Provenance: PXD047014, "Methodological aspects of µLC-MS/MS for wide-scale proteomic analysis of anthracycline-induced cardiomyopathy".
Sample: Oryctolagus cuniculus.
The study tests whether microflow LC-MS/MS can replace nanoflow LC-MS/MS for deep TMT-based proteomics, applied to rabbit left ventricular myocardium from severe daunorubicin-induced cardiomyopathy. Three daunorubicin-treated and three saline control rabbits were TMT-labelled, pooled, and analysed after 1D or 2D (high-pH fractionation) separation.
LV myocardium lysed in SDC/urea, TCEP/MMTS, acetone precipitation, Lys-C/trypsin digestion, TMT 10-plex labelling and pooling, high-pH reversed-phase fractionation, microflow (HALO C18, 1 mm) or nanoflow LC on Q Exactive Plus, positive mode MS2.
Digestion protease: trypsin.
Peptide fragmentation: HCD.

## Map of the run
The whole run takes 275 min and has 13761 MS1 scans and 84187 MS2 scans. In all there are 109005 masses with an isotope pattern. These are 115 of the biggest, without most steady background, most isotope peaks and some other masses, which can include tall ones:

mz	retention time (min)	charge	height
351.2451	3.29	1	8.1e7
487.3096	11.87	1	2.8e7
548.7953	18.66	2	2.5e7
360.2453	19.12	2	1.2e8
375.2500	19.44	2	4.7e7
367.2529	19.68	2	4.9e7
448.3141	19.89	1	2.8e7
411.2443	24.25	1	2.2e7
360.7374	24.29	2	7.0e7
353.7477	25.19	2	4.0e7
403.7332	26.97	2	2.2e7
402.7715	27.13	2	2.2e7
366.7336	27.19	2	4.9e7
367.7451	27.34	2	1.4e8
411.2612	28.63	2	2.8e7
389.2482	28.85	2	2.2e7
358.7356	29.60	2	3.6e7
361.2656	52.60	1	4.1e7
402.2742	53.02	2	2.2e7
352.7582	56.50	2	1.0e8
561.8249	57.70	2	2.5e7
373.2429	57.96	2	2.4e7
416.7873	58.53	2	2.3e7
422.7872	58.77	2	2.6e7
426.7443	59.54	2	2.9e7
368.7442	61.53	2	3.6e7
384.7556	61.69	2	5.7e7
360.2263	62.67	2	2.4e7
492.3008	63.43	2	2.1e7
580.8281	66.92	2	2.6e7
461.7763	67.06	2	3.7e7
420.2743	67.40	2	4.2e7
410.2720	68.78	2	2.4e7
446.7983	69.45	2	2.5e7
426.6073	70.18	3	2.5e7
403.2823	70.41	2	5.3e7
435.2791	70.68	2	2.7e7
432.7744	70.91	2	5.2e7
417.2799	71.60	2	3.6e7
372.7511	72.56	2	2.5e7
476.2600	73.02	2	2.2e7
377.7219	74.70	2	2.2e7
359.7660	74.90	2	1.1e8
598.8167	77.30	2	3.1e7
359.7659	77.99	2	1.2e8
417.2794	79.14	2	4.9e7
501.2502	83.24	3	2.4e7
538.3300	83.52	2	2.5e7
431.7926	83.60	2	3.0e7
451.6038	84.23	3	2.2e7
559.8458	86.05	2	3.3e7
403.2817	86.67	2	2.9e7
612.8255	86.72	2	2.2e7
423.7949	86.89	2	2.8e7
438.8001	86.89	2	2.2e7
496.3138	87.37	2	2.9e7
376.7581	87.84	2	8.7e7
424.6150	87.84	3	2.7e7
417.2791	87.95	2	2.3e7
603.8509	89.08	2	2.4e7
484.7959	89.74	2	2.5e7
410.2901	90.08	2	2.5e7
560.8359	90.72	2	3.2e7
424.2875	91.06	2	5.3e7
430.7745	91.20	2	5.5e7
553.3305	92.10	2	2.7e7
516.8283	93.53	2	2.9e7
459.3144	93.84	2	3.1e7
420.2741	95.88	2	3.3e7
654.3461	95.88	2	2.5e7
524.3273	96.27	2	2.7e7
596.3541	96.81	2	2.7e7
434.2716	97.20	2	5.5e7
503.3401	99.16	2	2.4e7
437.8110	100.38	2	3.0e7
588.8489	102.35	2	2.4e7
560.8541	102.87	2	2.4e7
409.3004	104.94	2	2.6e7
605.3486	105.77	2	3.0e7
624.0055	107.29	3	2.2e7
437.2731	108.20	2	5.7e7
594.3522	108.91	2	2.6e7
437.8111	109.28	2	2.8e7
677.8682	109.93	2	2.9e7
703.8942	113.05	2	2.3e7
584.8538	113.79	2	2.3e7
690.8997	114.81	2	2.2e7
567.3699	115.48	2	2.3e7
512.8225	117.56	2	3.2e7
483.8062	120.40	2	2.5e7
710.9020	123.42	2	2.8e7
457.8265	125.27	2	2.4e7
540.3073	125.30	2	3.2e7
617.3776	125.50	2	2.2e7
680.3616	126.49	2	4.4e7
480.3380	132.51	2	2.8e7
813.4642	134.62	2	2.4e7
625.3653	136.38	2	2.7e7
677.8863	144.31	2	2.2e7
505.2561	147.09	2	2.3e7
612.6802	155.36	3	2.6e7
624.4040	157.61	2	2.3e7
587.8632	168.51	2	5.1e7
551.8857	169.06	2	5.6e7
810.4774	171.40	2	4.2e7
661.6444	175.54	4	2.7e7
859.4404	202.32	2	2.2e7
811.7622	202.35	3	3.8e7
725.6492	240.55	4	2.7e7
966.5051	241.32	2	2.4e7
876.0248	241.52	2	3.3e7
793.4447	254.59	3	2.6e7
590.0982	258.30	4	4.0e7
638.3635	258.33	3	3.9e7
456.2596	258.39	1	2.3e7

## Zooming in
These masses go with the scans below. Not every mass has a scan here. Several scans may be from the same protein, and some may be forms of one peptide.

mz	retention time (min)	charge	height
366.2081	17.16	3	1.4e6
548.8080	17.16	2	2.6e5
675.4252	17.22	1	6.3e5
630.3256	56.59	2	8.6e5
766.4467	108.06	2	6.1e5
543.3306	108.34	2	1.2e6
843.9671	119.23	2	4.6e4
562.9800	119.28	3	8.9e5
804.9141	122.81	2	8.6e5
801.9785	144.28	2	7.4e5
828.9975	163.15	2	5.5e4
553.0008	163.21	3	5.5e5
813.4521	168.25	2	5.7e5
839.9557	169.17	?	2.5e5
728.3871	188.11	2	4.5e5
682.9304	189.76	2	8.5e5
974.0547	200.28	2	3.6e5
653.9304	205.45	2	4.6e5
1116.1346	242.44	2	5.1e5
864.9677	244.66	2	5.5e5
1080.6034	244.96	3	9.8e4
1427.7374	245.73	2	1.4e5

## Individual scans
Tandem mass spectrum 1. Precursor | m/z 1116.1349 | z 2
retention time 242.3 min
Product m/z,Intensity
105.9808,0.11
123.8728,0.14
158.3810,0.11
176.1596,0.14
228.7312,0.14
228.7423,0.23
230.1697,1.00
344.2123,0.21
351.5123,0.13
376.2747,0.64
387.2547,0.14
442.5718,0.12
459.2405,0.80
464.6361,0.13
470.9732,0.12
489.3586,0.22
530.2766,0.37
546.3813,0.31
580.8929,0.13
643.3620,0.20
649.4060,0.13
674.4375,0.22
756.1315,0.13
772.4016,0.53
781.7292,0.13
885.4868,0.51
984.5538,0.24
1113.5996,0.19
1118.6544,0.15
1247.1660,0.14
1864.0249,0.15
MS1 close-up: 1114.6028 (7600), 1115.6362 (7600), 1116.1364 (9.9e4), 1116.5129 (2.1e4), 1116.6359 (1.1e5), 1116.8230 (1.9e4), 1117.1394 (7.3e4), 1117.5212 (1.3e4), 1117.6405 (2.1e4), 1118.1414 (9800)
What each peak is:
376.27: y1 +K(tmt)
489.36: y2 +L
546.38: y3 +G
674.44: y4 +Q
1118.65: y8
344.21: b1 +(tmt)-N
459.24: b2 +D
530.28: b3 +A
643.36: b4 +L
772.40: b5 +E
885.49: b6 +L
984.55: b7 +V
1113.60: b8 +E
230.17: whole tag
Plausible peptides:
1) (tmt)-NDALELVEETTLQGLK(tmt) (0.99)
Protein: Very long-chain specific acyl-CoA dehydrogenase, mitochondrial (ACADVL, G1TLK9)

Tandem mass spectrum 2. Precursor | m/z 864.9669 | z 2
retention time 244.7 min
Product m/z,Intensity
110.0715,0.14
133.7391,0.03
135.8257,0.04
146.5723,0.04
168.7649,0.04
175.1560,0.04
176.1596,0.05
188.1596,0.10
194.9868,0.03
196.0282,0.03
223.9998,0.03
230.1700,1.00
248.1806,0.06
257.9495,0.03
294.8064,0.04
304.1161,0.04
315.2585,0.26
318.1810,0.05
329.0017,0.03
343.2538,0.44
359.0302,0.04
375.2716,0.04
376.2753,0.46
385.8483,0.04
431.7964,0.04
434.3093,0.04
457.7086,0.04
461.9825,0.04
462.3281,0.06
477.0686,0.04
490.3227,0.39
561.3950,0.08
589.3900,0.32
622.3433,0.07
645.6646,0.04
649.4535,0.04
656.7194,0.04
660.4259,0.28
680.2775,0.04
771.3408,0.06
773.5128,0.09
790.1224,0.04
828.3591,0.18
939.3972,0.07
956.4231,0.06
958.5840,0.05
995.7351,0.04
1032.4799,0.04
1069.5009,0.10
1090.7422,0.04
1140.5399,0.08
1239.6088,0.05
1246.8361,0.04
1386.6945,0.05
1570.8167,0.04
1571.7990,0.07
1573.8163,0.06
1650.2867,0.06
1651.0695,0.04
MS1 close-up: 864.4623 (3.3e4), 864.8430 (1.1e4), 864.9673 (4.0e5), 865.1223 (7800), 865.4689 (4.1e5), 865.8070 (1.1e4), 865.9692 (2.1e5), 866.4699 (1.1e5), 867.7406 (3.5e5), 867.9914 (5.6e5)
What each peak is:
376.28: y1 +K(tmt)
622.34: y3 +MD
771.34: y4 +C(mmts)
828.36: y5 +G
956.42: y6 +Q
1069.50: y7 +L
1140.54: y8 +A
1239.61: y9 +V
343.25: b1 +(tmt)-L
490.32: b2 +F
589.39: b3 +V
660.43: b4 +A
773.51: b5 +L
958.58: b7 +QG
939.40: y6-NH3
315.26: a1
462.33: a2
561.40: a3
318.18: internal-FVA
230.17: whole tag
Plausible peptides:
1) (tmt)-LFVALQGC(mmts)MDK(tmt) (0.99)
Protein: Very long-chain specific acyl-CoA dehydrogenase, mitochondrial (ACADVL, G1TLK9)

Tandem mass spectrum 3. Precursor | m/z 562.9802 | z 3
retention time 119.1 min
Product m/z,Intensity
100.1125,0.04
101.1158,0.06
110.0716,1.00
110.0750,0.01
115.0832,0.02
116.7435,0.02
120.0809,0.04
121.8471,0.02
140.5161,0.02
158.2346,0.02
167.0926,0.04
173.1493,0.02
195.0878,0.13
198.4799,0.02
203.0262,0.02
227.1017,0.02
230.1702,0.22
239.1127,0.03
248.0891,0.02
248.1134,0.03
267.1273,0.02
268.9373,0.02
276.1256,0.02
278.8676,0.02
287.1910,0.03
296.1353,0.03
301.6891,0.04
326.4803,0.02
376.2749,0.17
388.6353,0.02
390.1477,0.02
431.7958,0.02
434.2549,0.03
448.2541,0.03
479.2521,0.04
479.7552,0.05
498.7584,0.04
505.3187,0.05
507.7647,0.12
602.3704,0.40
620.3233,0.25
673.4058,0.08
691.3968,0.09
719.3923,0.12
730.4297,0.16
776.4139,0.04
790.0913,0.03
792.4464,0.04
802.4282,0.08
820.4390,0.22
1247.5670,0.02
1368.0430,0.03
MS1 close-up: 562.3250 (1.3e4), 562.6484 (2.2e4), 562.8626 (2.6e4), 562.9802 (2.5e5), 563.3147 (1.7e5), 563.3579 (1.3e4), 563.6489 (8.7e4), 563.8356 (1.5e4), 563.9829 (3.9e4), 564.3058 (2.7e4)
What each peak is:
376.27: y1 +K(tmt)
505.32: y2 +E
602.37: y3 +P
301.69: y3^2+
673.41: y4 +A
730.43: y5 +G
287.19: b1 +(tmt)-G
434.25: b2 +F
620.32: b4 +EG
719.39: b5 +V
820.44: b6 +T
479.25: b7^2+ +H
507.76: b8^2+ +G
802.43: b6-H2O
498.76: b8-H2O^2+
691.40: a5
792.45: a6
167.09: internal-HG-CO
195.09: internal-HG
227.10: internal-PE
239.11: internal-TH
296.14: internal-THG
110.07: imm H
120.08: imm F
230.17: whole tag
Plausible peptides:
1) (tmt)-GFEGVTHGAPEK(tmt) (0.99)
Protein: Very long-chain specific acyl-CoA dehydrogenase, mitochondrial (ACADVL, G1TLK9)

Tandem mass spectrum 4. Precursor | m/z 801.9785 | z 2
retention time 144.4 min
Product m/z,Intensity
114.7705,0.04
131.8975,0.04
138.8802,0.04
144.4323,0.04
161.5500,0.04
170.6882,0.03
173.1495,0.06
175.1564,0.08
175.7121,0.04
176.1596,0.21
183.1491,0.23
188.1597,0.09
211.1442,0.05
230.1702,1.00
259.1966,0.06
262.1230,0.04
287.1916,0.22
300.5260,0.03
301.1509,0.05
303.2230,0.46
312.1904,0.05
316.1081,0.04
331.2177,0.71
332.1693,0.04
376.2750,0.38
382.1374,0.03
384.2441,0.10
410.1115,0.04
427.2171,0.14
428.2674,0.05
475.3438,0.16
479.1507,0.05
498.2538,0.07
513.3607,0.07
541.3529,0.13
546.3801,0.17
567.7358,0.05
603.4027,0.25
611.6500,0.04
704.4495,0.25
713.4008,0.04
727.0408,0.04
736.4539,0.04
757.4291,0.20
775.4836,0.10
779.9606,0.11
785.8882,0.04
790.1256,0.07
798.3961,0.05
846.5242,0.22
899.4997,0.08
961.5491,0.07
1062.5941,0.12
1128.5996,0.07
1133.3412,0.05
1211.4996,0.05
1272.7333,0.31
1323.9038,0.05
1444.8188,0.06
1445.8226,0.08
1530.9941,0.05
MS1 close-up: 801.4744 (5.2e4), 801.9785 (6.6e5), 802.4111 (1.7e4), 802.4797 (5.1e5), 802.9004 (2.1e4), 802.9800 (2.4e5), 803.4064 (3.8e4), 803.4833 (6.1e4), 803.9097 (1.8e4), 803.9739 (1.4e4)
What each peak is:
376.28: y1 +K(tmt)
475.34: y2 +V
546.38: y3 +A
603.40: y4 +G
704.45: y5 +T
775.48: y6 +A
846.52: y7 +A
961.55: y8 +D
1062.59: y9 +T
1272.73: y11 +PI
331.22: b1 +(tmt)-T
428.27: b2 +P
541.35: b3 +I
757.43: b5 +TD
899.50: b7 +AA
1128.60: b10 +TGA
303.22: a1
513.36: a3
183.15: internal-PI-CO
211.14: internal-PI
301.15: internal-AATG
312.19: internal-PIT
427.22: internal-PITD
498.25: internal-PITDA
230.17: whole tag
Plausible peptides:
1) (tmt)-TPITDAATGAVK(tmt) (0.99)
Protein: Very long-chain specific acyl-CoA dehydrogenase, mitochondrial (ACADVL, G1TLK9)

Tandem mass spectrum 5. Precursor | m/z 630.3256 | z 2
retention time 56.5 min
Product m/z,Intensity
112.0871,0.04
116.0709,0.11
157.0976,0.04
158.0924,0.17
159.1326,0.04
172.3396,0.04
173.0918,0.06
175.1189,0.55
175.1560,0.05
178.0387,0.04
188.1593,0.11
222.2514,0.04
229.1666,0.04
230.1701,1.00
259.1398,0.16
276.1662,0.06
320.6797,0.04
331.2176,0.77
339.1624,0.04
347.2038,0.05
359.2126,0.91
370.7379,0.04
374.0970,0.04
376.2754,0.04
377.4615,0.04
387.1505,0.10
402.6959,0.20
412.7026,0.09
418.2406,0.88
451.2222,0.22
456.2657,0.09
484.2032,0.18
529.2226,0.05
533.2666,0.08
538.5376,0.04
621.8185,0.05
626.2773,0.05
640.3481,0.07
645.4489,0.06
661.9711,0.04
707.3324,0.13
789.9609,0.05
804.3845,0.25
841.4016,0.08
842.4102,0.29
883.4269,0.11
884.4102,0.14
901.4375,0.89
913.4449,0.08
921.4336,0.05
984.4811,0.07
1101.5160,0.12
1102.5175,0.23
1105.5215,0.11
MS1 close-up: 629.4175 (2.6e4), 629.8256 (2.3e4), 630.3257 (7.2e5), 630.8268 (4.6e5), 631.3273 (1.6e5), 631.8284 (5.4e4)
What each peak is:
175.12: y1 +R
276.17: y2 +T
347.20: y3 +A
418.24: y4 +A
533.27: y5 +D
707.33: y7 +SS
804.38: y8 +P
402.70: y8^2+
901.44: y9 +P
451.22: y9^2+
359.21: b1 +(tmt)-E
456.27: b2 +P
640.35: b4 +PS
842.41: b6 +SD
913.44: b7 +A
984.48: b8 +A
158.09: y1-NH3
259.14: y2-NH3
883.43: y9-H2O
884.41: y9-NH3
331.22: a1
173.09: internal-AT
387.15: internal-PSSD
484.20: internal-PPSSD
529.22: internal-PSSDAA
112.09: imm R-NH3
230.17: whole tag
Plausible peptides:
1) (tmt)-EPPSSDAATR (0.99)
Protein: Very long-chain specific acyl-CoA dehydrogenase, mitochondrial (ACADVL, G1TLK9)

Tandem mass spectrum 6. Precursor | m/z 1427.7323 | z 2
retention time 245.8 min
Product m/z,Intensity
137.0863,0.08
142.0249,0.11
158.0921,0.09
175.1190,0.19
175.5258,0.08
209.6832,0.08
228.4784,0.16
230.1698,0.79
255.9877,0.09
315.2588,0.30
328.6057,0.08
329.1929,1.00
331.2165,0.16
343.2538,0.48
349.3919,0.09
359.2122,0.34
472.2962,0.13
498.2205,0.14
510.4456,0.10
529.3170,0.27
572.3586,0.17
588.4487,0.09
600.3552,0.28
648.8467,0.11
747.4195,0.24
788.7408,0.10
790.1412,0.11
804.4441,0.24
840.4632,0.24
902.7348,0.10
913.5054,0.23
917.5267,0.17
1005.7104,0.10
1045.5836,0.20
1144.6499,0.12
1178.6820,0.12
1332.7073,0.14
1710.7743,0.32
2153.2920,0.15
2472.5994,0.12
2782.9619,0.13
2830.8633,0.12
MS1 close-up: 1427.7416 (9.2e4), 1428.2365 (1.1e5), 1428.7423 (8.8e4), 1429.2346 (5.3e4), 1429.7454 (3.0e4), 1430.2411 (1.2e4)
What each peak is:
175.12: y1 +R
1710.77: y16
359.21: b1 +(tmt)-E
472.30: b2 +L
529.32: b3 +G
600.36: b4 +A
747.42: b5 +F
804.44: b6 +G
917.53: b7 +L
1045.58: b8 +Q
1144.65: b9 +V
158.09: y1-NH3
331.22: a1
572.36: a4
230.17: whole tag
Plausible peptides:
1) (tmt)-ELGAFGLQVPSELGGVGLC(mmts)NTQYAR (0.90)
Protein: Very long-chain specific acyl-CoA dehydrogenase, mitochondrial (ACADVL, G1TLK9)

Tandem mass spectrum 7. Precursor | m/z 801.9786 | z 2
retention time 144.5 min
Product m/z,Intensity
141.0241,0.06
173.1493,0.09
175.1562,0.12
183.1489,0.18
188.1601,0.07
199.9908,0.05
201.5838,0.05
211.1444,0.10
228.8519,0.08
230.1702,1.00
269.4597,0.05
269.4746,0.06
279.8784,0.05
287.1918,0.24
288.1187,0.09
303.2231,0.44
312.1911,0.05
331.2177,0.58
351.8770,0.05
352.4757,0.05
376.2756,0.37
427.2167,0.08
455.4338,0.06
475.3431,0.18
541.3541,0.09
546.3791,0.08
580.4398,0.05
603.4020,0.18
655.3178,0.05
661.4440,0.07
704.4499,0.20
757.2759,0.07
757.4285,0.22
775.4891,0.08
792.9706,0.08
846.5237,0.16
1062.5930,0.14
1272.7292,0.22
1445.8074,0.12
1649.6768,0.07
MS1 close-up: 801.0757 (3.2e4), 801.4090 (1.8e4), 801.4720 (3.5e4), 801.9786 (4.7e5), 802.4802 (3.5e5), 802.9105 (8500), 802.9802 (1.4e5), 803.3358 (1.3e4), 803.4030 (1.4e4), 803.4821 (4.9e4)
The same precursor as scan 4 and at about the same time. The peaks in common include that scan's y2, y3, y4, y5, y6, y7, y9 and y11.
What each peak is:
376.28: y1 +K(tmt)
475.34: y2 +V
546.38: y3 +A
603.40: y4 +G
704.45: y5 +T
775.49: y6 +A
846.52: y7 +A
1062.59: y9 +TD
1272.73: y11 +PI
331.22: b1 +(tmt)-T
541.35: b3 +PI
757.43: b5 +TD
303.22: a1
792.97: precursor-H2O^2+
183.15: internal-PI-CO
211.14: internal-PI
288.12: internal-TDA
312.19: internal-PIT
427.22: internal-PITD
230.17: whole tag
Plausible peptides:
1) (tmt)-TPITDAATGAVK(tmt) (0.99)
Protein: Very long-chain specific acyl-CoA dehydrogenase, mitochondrial (ACADVL, G1TLK9)

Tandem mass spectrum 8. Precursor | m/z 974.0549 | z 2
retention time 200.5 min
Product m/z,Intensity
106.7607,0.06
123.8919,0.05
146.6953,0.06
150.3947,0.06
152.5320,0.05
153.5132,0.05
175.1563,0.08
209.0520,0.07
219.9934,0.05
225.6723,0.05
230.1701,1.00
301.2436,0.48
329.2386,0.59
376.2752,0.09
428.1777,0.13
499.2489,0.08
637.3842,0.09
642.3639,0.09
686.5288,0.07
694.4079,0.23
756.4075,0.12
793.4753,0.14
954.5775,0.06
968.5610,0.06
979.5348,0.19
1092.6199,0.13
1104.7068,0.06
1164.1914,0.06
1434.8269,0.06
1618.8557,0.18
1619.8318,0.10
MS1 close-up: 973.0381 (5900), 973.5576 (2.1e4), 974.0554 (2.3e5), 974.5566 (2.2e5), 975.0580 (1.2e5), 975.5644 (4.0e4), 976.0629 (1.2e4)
What each peak is:
376.28: y1 +K(tmt)
637.38: y4 +GGF
694.41: y5 +G
793.48: y6 +V
979.53: y8 +GE
1092.62: y9 +L
1618.86: y14
329.24: b1 +(tmt)-V
642.36: b4 +PSE
756.41: b5 +N
968.56: b7 +VL
301.24: a1
428.18: internal-PSEN
230.17: whole tag
Plausible peptides:
1) (tmt)-VPSENVLGEVGGGFK(tmt) (0.99)
Protein: Very long-chain specific acyl-CoA dehydrogenase, mitochondrial (ACADVL, G1TLK9)

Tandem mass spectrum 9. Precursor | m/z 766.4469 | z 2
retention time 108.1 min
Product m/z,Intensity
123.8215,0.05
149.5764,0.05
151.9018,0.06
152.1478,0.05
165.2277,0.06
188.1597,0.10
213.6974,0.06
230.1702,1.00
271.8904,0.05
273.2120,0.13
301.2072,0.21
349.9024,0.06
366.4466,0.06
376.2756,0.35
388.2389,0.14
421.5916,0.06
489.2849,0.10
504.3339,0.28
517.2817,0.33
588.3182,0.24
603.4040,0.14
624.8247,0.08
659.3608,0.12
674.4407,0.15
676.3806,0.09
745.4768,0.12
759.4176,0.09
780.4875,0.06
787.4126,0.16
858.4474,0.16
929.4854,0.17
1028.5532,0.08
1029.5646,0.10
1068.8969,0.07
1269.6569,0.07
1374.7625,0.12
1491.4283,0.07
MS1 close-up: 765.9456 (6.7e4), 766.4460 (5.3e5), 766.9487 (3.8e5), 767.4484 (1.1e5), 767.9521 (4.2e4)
What each peak is:
376.28: y1 +K(tmt)
504.33: y2 +Q
603.40: y3 +V
674.44: y4 +A
745.48: y5 +A
301.21: b1 +(tmt)-A
388.24: b2 +S
517.28: b3 +E
588.32: b4 +A
659.36: b5 +A
787.41: b6 +Q
858.45: b7 +A
929.49: b8 +A
1028.55: b9 +V
273.21: a1
489.28: a3
759.42: a6
230.17: whole tag
1029.56: b9 M+1
Plausible peptides:
1) (tmt)-ASEAAQAAVQK(tmt) (0.99)
Protein: Very long-chain specific acyl-CoA dehydrogenase, mitochondrial (ACADVL, G1TLK9)

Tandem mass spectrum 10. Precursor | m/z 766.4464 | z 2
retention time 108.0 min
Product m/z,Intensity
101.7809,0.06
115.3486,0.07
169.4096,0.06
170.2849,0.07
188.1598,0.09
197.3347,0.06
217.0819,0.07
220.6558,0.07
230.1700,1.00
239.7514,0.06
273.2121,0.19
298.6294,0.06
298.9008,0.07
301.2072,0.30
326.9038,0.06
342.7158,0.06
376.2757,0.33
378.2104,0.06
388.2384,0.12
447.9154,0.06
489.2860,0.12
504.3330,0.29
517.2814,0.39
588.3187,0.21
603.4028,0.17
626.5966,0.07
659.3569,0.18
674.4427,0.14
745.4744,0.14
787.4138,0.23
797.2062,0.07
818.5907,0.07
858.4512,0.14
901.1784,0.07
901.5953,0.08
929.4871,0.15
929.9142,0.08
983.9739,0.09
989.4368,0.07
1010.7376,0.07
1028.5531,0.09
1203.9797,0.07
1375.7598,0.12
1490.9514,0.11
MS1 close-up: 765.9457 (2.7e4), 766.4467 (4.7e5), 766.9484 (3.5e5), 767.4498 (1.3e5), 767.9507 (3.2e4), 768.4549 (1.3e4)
Same precursor as scan 9 and at about the same time. Recurring here: scan 9's b7, b8, b9, y1, y2, y3, y4 and y5.
What each peak is:
376.28: y1 +K(tmt)
504.33: y2 +Q
603.40: y3 +V
674.44: y4 +A
745.47: y5 +A
301.21: b1 +(tmt)-A
388.24: b2 +S
517.28: b3 +E
588.32: b4 +A
659.36: b5 +A
787.41: b6 +Q
858.45: b7 +A
929.49: b8 +A
1028.55: b9 +V
273.21: a1
489.29: a3
217.08: internal-SE
230.17: whole tag
Plausible peptides:
1) (tmt)-ASEAAQAAVQK(tmt) (0.99)
Protein: Very long-chain specific acyl-CoA dehydrogenase, mitochondrial (ACADVL, G1TLK9)

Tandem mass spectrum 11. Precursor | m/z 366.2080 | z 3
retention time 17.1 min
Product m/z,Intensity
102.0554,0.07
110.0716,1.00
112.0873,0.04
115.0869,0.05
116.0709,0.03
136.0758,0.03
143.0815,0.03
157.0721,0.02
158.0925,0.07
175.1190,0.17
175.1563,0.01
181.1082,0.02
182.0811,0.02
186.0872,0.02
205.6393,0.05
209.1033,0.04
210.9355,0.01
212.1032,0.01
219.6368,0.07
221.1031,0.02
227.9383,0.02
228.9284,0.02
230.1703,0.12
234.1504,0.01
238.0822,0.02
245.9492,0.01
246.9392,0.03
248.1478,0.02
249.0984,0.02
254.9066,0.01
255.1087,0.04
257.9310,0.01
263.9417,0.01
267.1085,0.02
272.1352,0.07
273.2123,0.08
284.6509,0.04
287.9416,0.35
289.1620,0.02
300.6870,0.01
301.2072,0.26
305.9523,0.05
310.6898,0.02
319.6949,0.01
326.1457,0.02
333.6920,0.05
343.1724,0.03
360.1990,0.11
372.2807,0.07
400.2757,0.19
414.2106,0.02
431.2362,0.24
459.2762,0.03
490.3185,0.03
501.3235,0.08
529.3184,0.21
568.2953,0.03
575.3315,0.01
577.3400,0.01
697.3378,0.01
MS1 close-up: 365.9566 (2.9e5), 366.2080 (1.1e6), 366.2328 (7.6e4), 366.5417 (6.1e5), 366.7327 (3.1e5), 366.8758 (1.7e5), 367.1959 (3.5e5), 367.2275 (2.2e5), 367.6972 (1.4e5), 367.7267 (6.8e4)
What each peak is:
175.12: y1 +R
289.16: y2 +N
360.20: y3 +A
431.24: y4 +A
568.30: y5 +H
284.65: y5^2+
697.34: y6 +E
301.21: b1 +(tmt)-A
400.28: b2 +V
529.32: b3 +E
333.69: b4^2+ +H
158.09: y1-NH3
272.14: y2-NH3
343.17: y3-NH3
414.21: y4-NH3
273.21: a1
372.28: a2
501.32: a3
115.09: internal-AA-CO
143.08: internal-AA
181.11: internal-HA-CO
186.09: internal-AN
209.10: internal-HA
249.10: internal-EH-H2O
267.11: internal-EH
102.06: imm E
110.07: imm H
112.09: imm R-NH3
230.17: whole tag
Plausible peptides:
1) (tmt)-AVEHAANR (0.99)
Protein: Very long-chain specific acyl-CoA dehydrogenase, mitochondrial (ACADVL, G1TLK9)

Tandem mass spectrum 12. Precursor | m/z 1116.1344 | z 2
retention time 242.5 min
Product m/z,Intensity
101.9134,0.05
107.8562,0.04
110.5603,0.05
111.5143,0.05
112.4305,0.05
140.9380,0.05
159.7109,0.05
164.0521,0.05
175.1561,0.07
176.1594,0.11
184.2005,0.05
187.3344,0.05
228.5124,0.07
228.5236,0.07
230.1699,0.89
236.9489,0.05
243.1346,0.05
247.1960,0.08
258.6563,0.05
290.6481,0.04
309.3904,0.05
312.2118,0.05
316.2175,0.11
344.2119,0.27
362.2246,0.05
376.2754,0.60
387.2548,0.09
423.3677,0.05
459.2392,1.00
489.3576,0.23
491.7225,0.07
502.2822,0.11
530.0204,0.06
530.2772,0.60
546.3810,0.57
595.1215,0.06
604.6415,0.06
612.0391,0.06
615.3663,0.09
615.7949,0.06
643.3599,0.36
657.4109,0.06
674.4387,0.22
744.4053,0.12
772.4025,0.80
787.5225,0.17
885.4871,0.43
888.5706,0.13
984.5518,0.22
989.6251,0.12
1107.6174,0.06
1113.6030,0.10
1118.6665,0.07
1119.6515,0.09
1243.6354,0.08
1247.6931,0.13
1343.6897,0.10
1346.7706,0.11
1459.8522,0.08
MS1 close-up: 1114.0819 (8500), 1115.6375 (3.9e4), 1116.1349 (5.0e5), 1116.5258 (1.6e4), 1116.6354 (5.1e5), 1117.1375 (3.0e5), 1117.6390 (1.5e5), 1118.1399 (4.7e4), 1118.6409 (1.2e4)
The same precursor as scan 1 and at about the same time. Recurring here: that scan's b6, b7, b8, y1, y2, y3, y4 and y8.
What each peak is:
376.28: y1 +K(tmt)
489.36: y2 +L
546.38: y3 +G
674.44: y4 +Q
787.52: y5 +L
888.57: y6 +T
989.63: y7 +T
1118.67: y8 +E
1247.69: y9 +E
1346.77: y10 +V
1459.85: y11 +L
344.21: b1 +(tmt)-N
459.24: b2 +D
530.28: b3 +A
643.36: b4 +L
772.40: b5 +E
885.49: b6 +L
984.55: b7 +V
1113.60: b8 +E
1343.69: b10 +ET
657.41: y4-NH3
316.22: a1
502.28: a3
615.37: a4
744.41: a5
1107.62: precursor-NH3^2+
243.13: internal-LE
230.17: whole tag
Plausible peptides:
1) (tmt)-NDALELVEETTLQGLK(tmt) (0.99)
Protein: Very long-chain specific acyl-CoA dehydrogenase, mitochondrial (ACADVL, G1TLK9)

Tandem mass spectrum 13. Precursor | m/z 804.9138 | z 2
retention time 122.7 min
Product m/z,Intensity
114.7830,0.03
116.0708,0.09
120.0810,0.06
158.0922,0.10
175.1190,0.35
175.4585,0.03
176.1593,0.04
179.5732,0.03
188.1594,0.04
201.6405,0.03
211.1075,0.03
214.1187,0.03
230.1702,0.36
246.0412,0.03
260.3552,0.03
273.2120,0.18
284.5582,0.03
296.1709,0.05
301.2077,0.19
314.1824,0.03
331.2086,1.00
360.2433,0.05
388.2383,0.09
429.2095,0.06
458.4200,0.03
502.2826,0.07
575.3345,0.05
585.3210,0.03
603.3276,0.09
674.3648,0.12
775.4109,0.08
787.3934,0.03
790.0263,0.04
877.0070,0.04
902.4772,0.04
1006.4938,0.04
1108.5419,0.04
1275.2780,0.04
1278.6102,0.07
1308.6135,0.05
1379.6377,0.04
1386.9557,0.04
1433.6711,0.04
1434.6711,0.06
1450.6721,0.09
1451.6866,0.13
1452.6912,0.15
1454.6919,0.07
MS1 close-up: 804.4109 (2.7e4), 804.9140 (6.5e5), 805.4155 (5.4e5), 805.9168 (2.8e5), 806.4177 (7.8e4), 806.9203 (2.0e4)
What each peak is:
175.12: y1 +R
331.21: y3 +GV
1006.49: y9
1308.61: y12 +SNT
301.21: b1 +(tmt)-A
388.24: b2 +S
502.28: b3 +N
603.33: b4 +T
674.36: b5 +A
902.48: b7 +EV
1278.61: b10 +NFD
158.09: y1-NH3
314.18: y3-NH3
429.21: y4-NH3
585.32: b4-H2O
273.21: a1
360.24: a2
575.33: a4
214.12: internal-VN
120.08: imm F
230.17: whole tag
Plausible peptides:
1) (tmt)-ASNTAEVNFDGVR (0.99)
Protein: Very long-chain specific acyl-CoA dehydrogenase, mitochondrial (ACADVL, G1TLK9)

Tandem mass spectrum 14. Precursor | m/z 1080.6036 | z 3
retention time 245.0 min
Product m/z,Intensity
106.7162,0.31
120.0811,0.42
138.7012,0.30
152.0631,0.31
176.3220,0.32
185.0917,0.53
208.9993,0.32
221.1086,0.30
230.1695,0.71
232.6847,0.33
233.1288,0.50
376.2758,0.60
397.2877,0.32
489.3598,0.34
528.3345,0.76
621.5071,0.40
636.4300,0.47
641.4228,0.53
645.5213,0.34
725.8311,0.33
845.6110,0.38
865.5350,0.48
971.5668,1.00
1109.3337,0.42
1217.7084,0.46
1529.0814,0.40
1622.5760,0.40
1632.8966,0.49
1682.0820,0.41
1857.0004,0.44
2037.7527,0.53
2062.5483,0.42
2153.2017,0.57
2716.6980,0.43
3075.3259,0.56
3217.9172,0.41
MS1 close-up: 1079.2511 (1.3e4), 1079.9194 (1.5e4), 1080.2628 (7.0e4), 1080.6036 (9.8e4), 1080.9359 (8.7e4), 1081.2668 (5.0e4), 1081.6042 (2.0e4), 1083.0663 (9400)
What each peak is:
376.28: y1 +K(tmt)
489.36: y2 +L
636.43: y3 +F
865.54: y5 +TQ
528.33: b3 +(tmt)-GQL
641.42: b4 +I
971.57: b7 +TTQ
1217.71: b9 +VF
120.08: imm F
230.17: whole tag
Plausible peptides:
1) (tmt)-GQLITTQVFPYPSVLNEEQTQFLK(tmt) as its M+1 isotope (0.90)
Protein: Very long-chain specific acyl-CoA dehydrogenase, mitochondrial (ACADVL, G1TLK9)

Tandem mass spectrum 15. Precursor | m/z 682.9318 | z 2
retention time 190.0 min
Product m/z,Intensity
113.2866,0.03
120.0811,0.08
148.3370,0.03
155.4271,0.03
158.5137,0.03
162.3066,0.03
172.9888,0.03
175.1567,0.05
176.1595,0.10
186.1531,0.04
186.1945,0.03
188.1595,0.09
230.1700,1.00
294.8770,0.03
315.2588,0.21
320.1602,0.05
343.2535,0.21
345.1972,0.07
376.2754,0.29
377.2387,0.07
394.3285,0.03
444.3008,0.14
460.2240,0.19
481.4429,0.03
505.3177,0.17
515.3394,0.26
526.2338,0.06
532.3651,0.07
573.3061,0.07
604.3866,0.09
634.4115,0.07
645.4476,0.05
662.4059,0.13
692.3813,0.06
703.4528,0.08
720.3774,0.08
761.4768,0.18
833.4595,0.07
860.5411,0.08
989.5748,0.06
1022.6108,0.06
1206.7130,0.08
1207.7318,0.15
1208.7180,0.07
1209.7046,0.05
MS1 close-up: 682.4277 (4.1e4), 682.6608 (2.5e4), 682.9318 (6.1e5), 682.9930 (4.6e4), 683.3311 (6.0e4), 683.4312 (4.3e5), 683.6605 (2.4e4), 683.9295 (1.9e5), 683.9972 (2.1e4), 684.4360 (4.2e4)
What each peak is:
376.28: y1 +K(tmt)
505.32: y2 +E
604.39: y3 +V
703.45: y4 +V
1022.61: y7 +TAF
343.25: b1 +(tmt)-I
444.30: b2 +T
515.34: b3 +A
662.41: b4 +F
761.48: b5 +V
860.54: b6 +V
989.57: b7 +E
315.26: a1
634.41: a4
320.16: internal-TAF
120.08: imm F
230.17: whole tag
Plausible peptides:
1) (tmt)-ITAFVVEK(tmt) (0.99)
Protein: Very long-chain specific acyl-CoA dehydrogenase, mitochondrial (ACADVL, G1TLK9)

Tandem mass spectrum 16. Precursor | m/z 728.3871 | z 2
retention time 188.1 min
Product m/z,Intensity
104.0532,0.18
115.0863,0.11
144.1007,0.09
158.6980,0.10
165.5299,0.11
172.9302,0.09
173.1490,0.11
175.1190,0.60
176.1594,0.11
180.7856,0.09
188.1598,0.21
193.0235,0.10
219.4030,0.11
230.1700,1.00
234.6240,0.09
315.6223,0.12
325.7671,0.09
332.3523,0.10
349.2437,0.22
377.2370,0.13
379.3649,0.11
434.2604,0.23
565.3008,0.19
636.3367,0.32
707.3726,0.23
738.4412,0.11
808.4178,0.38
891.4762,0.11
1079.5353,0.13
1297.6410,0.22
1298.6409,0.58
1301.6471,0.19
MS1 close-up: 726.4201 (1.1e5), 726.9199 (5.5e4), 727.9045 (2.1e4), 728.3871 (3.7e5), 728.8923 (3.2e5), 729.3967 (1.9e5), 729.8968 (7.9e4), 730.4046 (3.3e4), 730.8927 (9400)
What each peak is:
175.12: y1 +R
891.48: y9
1079.54: y11 +GM
377.24: b1 +(tmt)-F
434.26: b2 +G
565.30: b3 +M
636.34: b4 +A
707.37: b5 +A
808.42: b6 +T
349.24: a1
104.05: imm M
230.17: whole tag
Plausible peptides:
1) (tmt)-FGMAATLAGTMR (0.99)
Protein: Very long-chain specific acyl-CoA dehydrogenase, mitochondrial (ACADVL, G1TLK9)

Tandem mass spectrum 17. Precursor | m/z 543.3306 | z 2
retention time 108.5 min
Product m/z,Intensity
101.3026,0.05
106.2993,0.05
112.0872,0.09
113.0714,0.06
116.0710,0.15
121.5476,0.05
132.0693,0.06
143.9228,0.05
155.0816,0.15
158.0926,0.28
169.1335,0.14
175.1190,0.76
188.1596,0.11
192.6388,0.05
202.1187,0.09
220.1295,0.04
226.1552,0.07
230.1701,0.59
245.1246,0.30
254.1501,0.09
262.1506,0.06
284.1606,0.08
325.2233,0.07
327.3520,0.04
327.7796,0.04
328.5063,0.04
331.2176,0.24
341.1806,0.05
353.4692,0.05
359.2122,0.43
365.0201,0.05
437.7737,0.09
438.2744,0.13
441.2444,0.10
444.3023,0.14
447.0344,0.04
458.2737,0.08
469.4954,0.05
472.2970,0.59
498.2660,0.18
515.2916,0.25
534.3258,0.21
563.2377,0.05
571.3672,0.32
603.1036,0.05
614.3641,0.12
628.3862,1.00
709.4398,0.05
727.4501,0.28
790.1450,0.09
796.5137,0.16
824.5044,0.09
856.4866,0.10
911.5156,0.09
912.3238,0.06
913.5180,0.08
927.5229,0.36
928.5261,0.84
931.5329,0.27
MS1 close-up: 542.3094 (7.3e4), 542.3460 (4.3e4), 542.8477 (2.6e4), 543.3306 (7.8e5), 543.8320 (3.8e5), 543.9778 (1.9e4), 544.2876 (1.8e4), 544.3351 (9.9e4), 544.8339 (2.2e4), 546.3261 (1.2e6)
What each peak is:
175.12: y1 +R
262.15: y2 +S
458.27: y4 +PV
515.29: y5 +G
614.36: y6 +V
727.45: y7 +L
359.21: b1 +(tmt)-E
472.30: b2 +L
571.37: b3 +V
628.39: b4 +G
824.50: b6 +PV
158.09: y1-NH3
245.12: y2-NH3
441.24: y4-NH3
498.27: y5-NH3
709.44: y7-H2O
331.22: a1
444.30: a2
796.51: a6
534.33: precursor-H2O^2+
155.08: internal-GP
254.15: internal-VGP
284.16: internal-PVS
341.18: internal-GPVS
112.09: imm R-NH3
230.17: whole tag
Plausible peptides:
1) (tmt)-ELVGPVSR (0.99)
Protein: Very long-chain specific acyl-CoA dehydrogenase, mitochondrial (ACADVL, G1TLK9)

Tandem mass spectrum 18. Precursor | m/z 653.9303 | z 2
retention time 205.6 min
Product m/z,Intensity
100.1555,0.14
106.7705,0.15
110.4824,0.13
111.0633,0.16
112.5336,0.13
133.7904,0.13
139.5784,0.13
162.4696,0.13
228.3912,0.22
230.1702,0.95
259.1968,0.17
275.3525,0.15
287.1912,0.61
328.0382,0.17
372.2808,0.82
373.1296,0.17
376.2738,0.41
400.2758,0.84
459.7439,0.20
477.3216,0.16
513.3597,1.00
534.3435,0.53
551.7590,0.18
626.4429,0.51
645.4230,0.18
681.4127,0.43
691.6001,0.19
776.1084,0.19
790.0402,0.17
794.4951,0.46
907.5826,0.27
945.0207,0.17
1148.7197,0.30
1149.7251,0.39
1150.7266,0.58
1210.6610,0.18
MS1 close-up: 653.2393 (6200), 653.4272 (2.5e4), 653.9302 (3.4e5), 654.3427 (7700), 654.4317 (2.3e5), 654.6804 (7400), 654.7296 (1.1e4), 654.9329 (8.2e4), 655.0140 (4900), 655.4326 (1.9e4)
What each peak is:
376.27: y1 +K(tmt)
477.32: y2 +T
534.34: y3 +G
681.41: y4 +F
794.50: y5 +L
907.58: y6 +L
287.19: b1 +(tmt)-G
400.28: b2 +I
513.36: b3 +L
626.44: b4 +L
259.20: a1
372.28: a2
230.17: whole tag
Plausible peptides:
1) (tmt)-GILLFGTK(tmt) (0.99)
Protein: Very long-chain specific acyl-CoA dehydrogenase, mitochondrial (ACADVL, G1TLK9)

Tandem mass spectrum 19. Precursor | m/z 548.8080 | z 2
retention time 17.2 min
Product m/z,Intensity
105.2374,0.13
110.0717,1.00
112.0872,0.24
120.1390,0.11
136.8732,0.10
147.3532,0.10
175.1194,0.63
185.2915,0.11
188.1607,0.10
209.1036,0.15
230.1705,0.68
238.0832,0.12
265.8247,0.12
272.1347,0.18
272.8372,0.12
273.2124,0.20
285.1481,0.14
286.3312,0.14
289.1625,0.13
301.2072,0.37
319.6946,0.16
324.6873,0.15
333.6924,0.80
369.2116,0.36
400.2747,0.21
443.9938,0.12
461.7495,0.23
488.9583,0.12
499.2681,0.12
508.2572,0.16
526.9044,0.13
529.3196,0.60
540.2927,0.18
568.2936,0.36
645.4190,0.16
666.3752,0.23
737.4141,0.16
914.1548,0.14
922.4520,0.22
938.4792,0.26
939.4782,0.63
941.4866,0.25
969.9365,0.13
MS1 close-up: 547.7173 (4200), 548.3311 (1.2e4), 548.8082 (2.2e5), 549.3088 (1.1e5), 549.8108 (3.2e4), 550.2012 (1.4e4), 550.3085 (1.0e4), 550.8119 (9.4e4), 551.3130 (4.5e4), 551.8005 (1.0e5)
The same neutral mass as scan 11, in a different charge state and at about the same time. The peaks in common include scan 11's b1, b2, b3, b4^2+, y1, y2 and y5.
What each peak is:
175.12: y1 +R
289.16: y2 +N
568.29: y5 +HAA
301.21: b1 +(tmt)-A
400.27: b2 +V
529.32: b3 +E
666.38: b4 +H
333.69: b4^2+
737.41: b5 +A
369.21: b5^2+
461.75: b7^2+ +AN
272.13: y2-NH3
324.69: b4-H2O^2+
273.21: a1
540.29: precursor-NH3^2+
209.10: internal-HA
110.07: imm H
112.09: imm R-NH3
230.17: whole tag
Plausible peptides:
1) (tmt)-AVEHAANR (0.99)
Protein: Very long-chain specific acyl-CoA dehydrogenase, mitochondrial (ACADVL, G1TLK9)

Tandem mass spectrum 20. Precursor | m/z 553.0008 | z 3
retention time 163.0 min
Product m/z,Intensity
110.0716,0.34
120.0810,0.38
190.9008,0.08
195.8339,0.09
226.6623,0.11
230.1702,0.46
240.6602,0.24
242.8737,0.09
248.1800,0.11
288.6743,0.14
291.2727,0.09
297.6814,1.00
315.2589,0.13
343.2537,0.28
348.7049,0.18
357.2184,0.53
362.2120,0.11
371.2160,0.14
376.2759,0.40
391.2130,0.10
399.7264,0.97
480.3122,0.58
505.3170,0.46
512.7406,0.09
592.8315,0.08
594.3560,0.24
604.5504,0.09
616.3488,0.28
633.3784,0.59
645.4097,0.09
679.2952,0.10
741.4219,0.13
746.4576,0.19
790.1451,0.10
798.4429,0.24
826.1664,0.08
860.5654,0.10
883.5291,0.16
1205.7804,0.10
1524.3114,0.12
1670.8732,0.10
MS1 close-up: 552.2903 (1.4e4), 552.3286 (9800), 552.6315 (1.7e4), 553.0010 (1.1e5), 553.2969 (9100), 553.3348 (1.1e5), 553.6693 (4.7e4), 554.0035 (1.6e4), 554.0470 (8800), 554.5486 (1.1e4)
What each peak is:
376.28: y1 +K(tmt)
505.32: y2 +E
633.38: y3 +Q
746.46: y4 +I
343.25: b1 +(tmt)-I
480.31: b2 +H
240.66: b2^2+
594.36: b3 +N
297.68: b3^2+
741.42: b4 +F
371.22: b4^2+
798.44: b5 +G
399.73: b5^2+
616.35: y3-NH3
288.67: b3-H2O^2+
362.21: b4-H2O^2+
391.21: b5-NH3^2+
315.26: a1
110.07: imm H
120.08: imm F
230.17: whole tag
Plausible peptides:
1) (tmt)-IHNFGLIQEK(tmt) (0.99)
Protein: Very long-chain specific acyl-CoA dehydrogenase, mitochondrial (ACADVL, G1TLK9)

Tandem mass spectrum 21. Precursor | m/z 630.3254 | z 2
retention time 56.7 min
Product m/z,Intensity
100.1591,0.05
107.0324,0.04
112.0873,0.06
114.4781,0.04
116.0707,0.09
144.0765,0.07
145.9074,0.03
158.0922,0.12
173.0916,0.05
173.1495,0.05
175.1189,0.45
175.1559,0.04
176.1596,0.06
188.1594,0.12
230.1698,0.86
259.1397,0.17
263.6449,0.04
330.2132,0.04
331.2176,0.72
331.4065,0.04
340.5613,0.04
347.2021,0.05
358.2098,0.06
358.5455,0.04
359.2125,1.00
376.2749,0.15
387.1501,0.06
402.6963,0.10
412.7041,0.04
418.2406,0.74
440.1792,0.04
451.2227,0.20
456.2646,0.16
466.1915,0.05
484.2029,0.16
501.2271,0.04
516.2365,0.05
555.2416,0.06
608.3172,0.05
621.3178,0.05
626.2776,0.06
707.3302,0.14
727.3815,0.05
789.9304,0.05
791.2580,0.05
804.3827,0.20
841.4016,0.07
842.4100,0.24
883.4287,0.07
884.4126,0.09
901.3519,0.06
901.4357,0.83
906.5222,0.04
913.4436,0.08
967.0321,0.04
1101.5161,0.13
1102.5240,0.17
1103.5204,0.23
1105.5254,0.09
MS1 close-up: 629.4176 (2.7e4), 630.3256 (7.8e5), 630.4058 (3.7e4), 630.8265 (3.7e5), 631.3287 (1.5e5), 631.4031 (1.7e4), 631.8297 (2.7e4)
Same precursor as scan 5 and at about the same time. The peaks in common include that scan's y1, y3, y4, y7, y8, y8^2+, y9 and y9^2+.
What each peak is:
175.12: y1 +R
347.20: y3 +AT
418.24: y4 +A
707.33: y7 +SSD
804.38: y8 +P
402.70: y8^2+
901.44: y9 +P
451.22: y9^2+
359.21: b1 +(tmt)-E
456.26: b2 +P
727.38: b5 +PSS
842.41: b6 +D
913.44: b7 +A
158.09: y1-NH3
259.14: y2-NH3
516.24: y5-NH3
883.43: y9-H2O
884.41: y9-NH3
331.22: a1
621.32: precursor-H2O^2+
173.09: internal-AT
387.15: internal-PSSD
484.20: internal-PPSSD
555.24: internal-PPSSDA
112.09: imm R-NH3
230.17: whole tag
Plausible peptides:
1) (tmt)-EPPSSDAATR (0.99)
Protein: Very long-chain specific acyl-CoA dehydrogenase, mitochondrial (ACADVL, G1TLK9)

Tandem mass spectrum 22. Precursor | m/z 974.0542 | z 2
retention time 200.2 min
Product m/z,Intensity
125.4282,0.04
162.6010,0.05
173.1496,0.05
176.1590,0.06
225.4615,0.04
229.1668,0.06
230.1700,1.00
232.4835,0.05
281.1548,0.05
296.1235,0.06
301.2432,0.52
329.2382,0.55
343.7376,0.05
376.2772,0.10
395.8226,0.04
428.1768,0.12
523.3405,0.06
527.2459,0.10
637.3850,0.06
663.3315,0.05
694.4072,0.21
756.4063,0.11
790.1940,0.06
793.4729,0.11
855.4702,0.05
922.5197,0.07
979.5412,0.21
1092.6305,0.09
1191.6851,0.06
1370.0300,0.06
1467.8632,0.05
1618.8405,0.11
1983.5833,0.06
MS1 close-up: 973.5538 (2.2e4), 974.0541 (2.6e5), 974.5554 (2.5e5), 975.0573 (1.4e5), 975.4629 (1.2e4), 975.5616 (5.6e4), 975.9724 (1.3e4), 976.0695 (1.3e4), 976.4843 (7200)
The same precursor as scan 8 and at about the same time. The peaks in common include that scan's b5, y1, y4, y5, y6, y8, y9 and y14.
What each peak is:
376.28: y1 +K(tmt)
523.34: y2 +F
637.39: y4 +GG
694.41: y5 +G
793.47: y6 +V
922.52: y7 +E
979.54: y8 +G
1092.63: y9 +L
1191.69: y10 +V
1618.84: y14
329.24: b1 +(tmt)-V
756.41: b5
855.47: b6 +V
301.24: a1
428.18: internal-PSEN
527.25: internal-PSENV
230.17: whole tag
Plausible peptides:
1) (tmt)-VPSENVLGEVGGGFK(tmt) (0.99)
Protein: Very long-chain specific acyl-CoA dehydrogenase, mitochondrial (ACADVL, G1TLK9)

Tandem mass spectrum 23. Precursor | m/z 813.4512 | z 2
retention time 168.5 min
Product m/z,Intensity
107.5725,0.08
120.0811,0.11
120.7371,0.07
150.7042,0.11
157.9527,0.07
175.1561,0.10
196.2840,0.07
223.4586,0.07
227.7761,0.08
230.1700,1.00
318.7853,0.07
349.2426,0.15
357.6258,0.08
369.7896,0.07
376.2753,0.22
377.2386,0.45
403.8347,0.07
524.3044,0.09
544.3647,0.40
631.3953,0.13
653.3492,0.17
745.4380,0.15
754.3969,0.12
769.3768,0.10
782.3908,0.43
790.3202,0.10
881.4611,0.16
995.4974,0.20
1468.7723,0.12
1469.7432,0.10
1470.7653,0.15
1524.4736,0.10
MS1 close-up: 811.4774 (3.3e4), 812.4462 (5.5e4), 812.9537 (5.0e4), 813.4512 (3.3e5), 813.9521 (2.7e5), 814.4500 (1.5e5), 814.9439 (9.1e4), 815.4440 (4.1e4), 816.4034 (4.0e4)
What each peak is:
376.28: y1 +K(tmt)
544.36: y3 +PA
631.40: y4 +S
745.44: y5 +N
377.24: b1 +(tmt)-F
524.30: b2 +F
653.35: b3 +E
782.39: b4 +E
881.46: b5 +V
995.50: b6 +N
349.24: a1
754.40: a4
120.08: imm F
230.17: whole tag
Plausible peptides:
1) (tmt)-FFEEVNSPAK(tmt) (0.99)
Protein: Very long-chain specific acyl-CoA dehydrogenase, mitochondrial (ACADVL, G1TLK9)

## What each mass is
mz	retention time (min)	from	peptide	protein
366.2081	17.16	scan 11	(tmt)-AVEHAANR	ACADVL
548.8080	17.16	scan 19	(tmt)-AVEHAANR	ACADVL
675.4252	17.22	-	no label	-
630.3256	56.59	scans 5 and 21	(tmt)-EPPSSDAATR	ACADVL
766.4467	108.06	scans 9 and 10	(tmt)-ASEAAQAAVQK(tmt)	ACADVL
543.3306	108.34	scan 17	(tmt)-ELVGPVSR	ACADVL
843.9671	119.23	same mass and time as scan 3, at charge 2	(tmt)-GFEGVTHGAPEK(tmt)	ACADVL
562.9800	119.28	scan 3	(tmt)-GFEGVTHGAPEK(tmt)	ACADVL
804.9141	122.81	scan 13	(tmt)-ASNTAEVNFDGVR	ACADVL
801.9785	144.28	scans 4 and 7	(tmt)-TPITDAATGAVK(tmt)	ACADVL
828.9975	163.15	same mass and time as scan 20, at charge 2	(tmt)-IHNFGLIQEK(tmt)	ACADVL
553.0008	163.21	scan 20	(tmt)-IHNFGLIQEK(tmt)	ACADVL
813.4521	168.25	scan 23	(tmt)-FFEEVNSPAK(tmt)	ACADVL
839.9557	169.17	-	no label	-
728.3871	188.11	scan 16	(tmt)-FGMAATLAGTMR	ACADVL
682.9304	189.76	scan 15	(tmt)-ITAFVVEK(tmt)	ACADVL
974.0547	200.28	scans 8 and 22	(tmt)-VPSENVLGEVGGGFK(tmt)	ACADVL
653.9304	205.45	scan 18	(tmt)-GILLFGTK(tmt)	ACADVL
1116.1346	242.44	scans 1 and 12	(tmt)-NDALELVEETTLQGLK(tmt)	ACADVL
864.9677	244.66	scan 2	(tmt)-LFVALQGC(mmts)MDK(tmt)	ACADVL
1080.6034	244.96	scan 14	(tmt)-GQLITTQVFPYPSVLNEEQTQFLK(tmt) as its M+1 isotope	ACADVL
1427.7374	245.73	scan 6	(tmt)-ELGAFGLQVPSELGGVGLC(mmts)NTQYAR	ACADVL

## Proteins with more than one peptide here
- Scans 1, 2, 3, 4, 5, 6, 7, 8, 9, 10, 11, 12, 13, 14, 15, 16, 17, 18, 19, 20, 21, 22 and 23: 17 peptides of Very long-chain specific acyl-CoA dehydrogenase, mitochondrial (ACADVL, G1TLK9). These scans cover residues 41-61, 79-161, 187-194, 264-275, 278-297, 303-330, 341-352, 358-365, 372-381 and 469-479 of its 654 residues.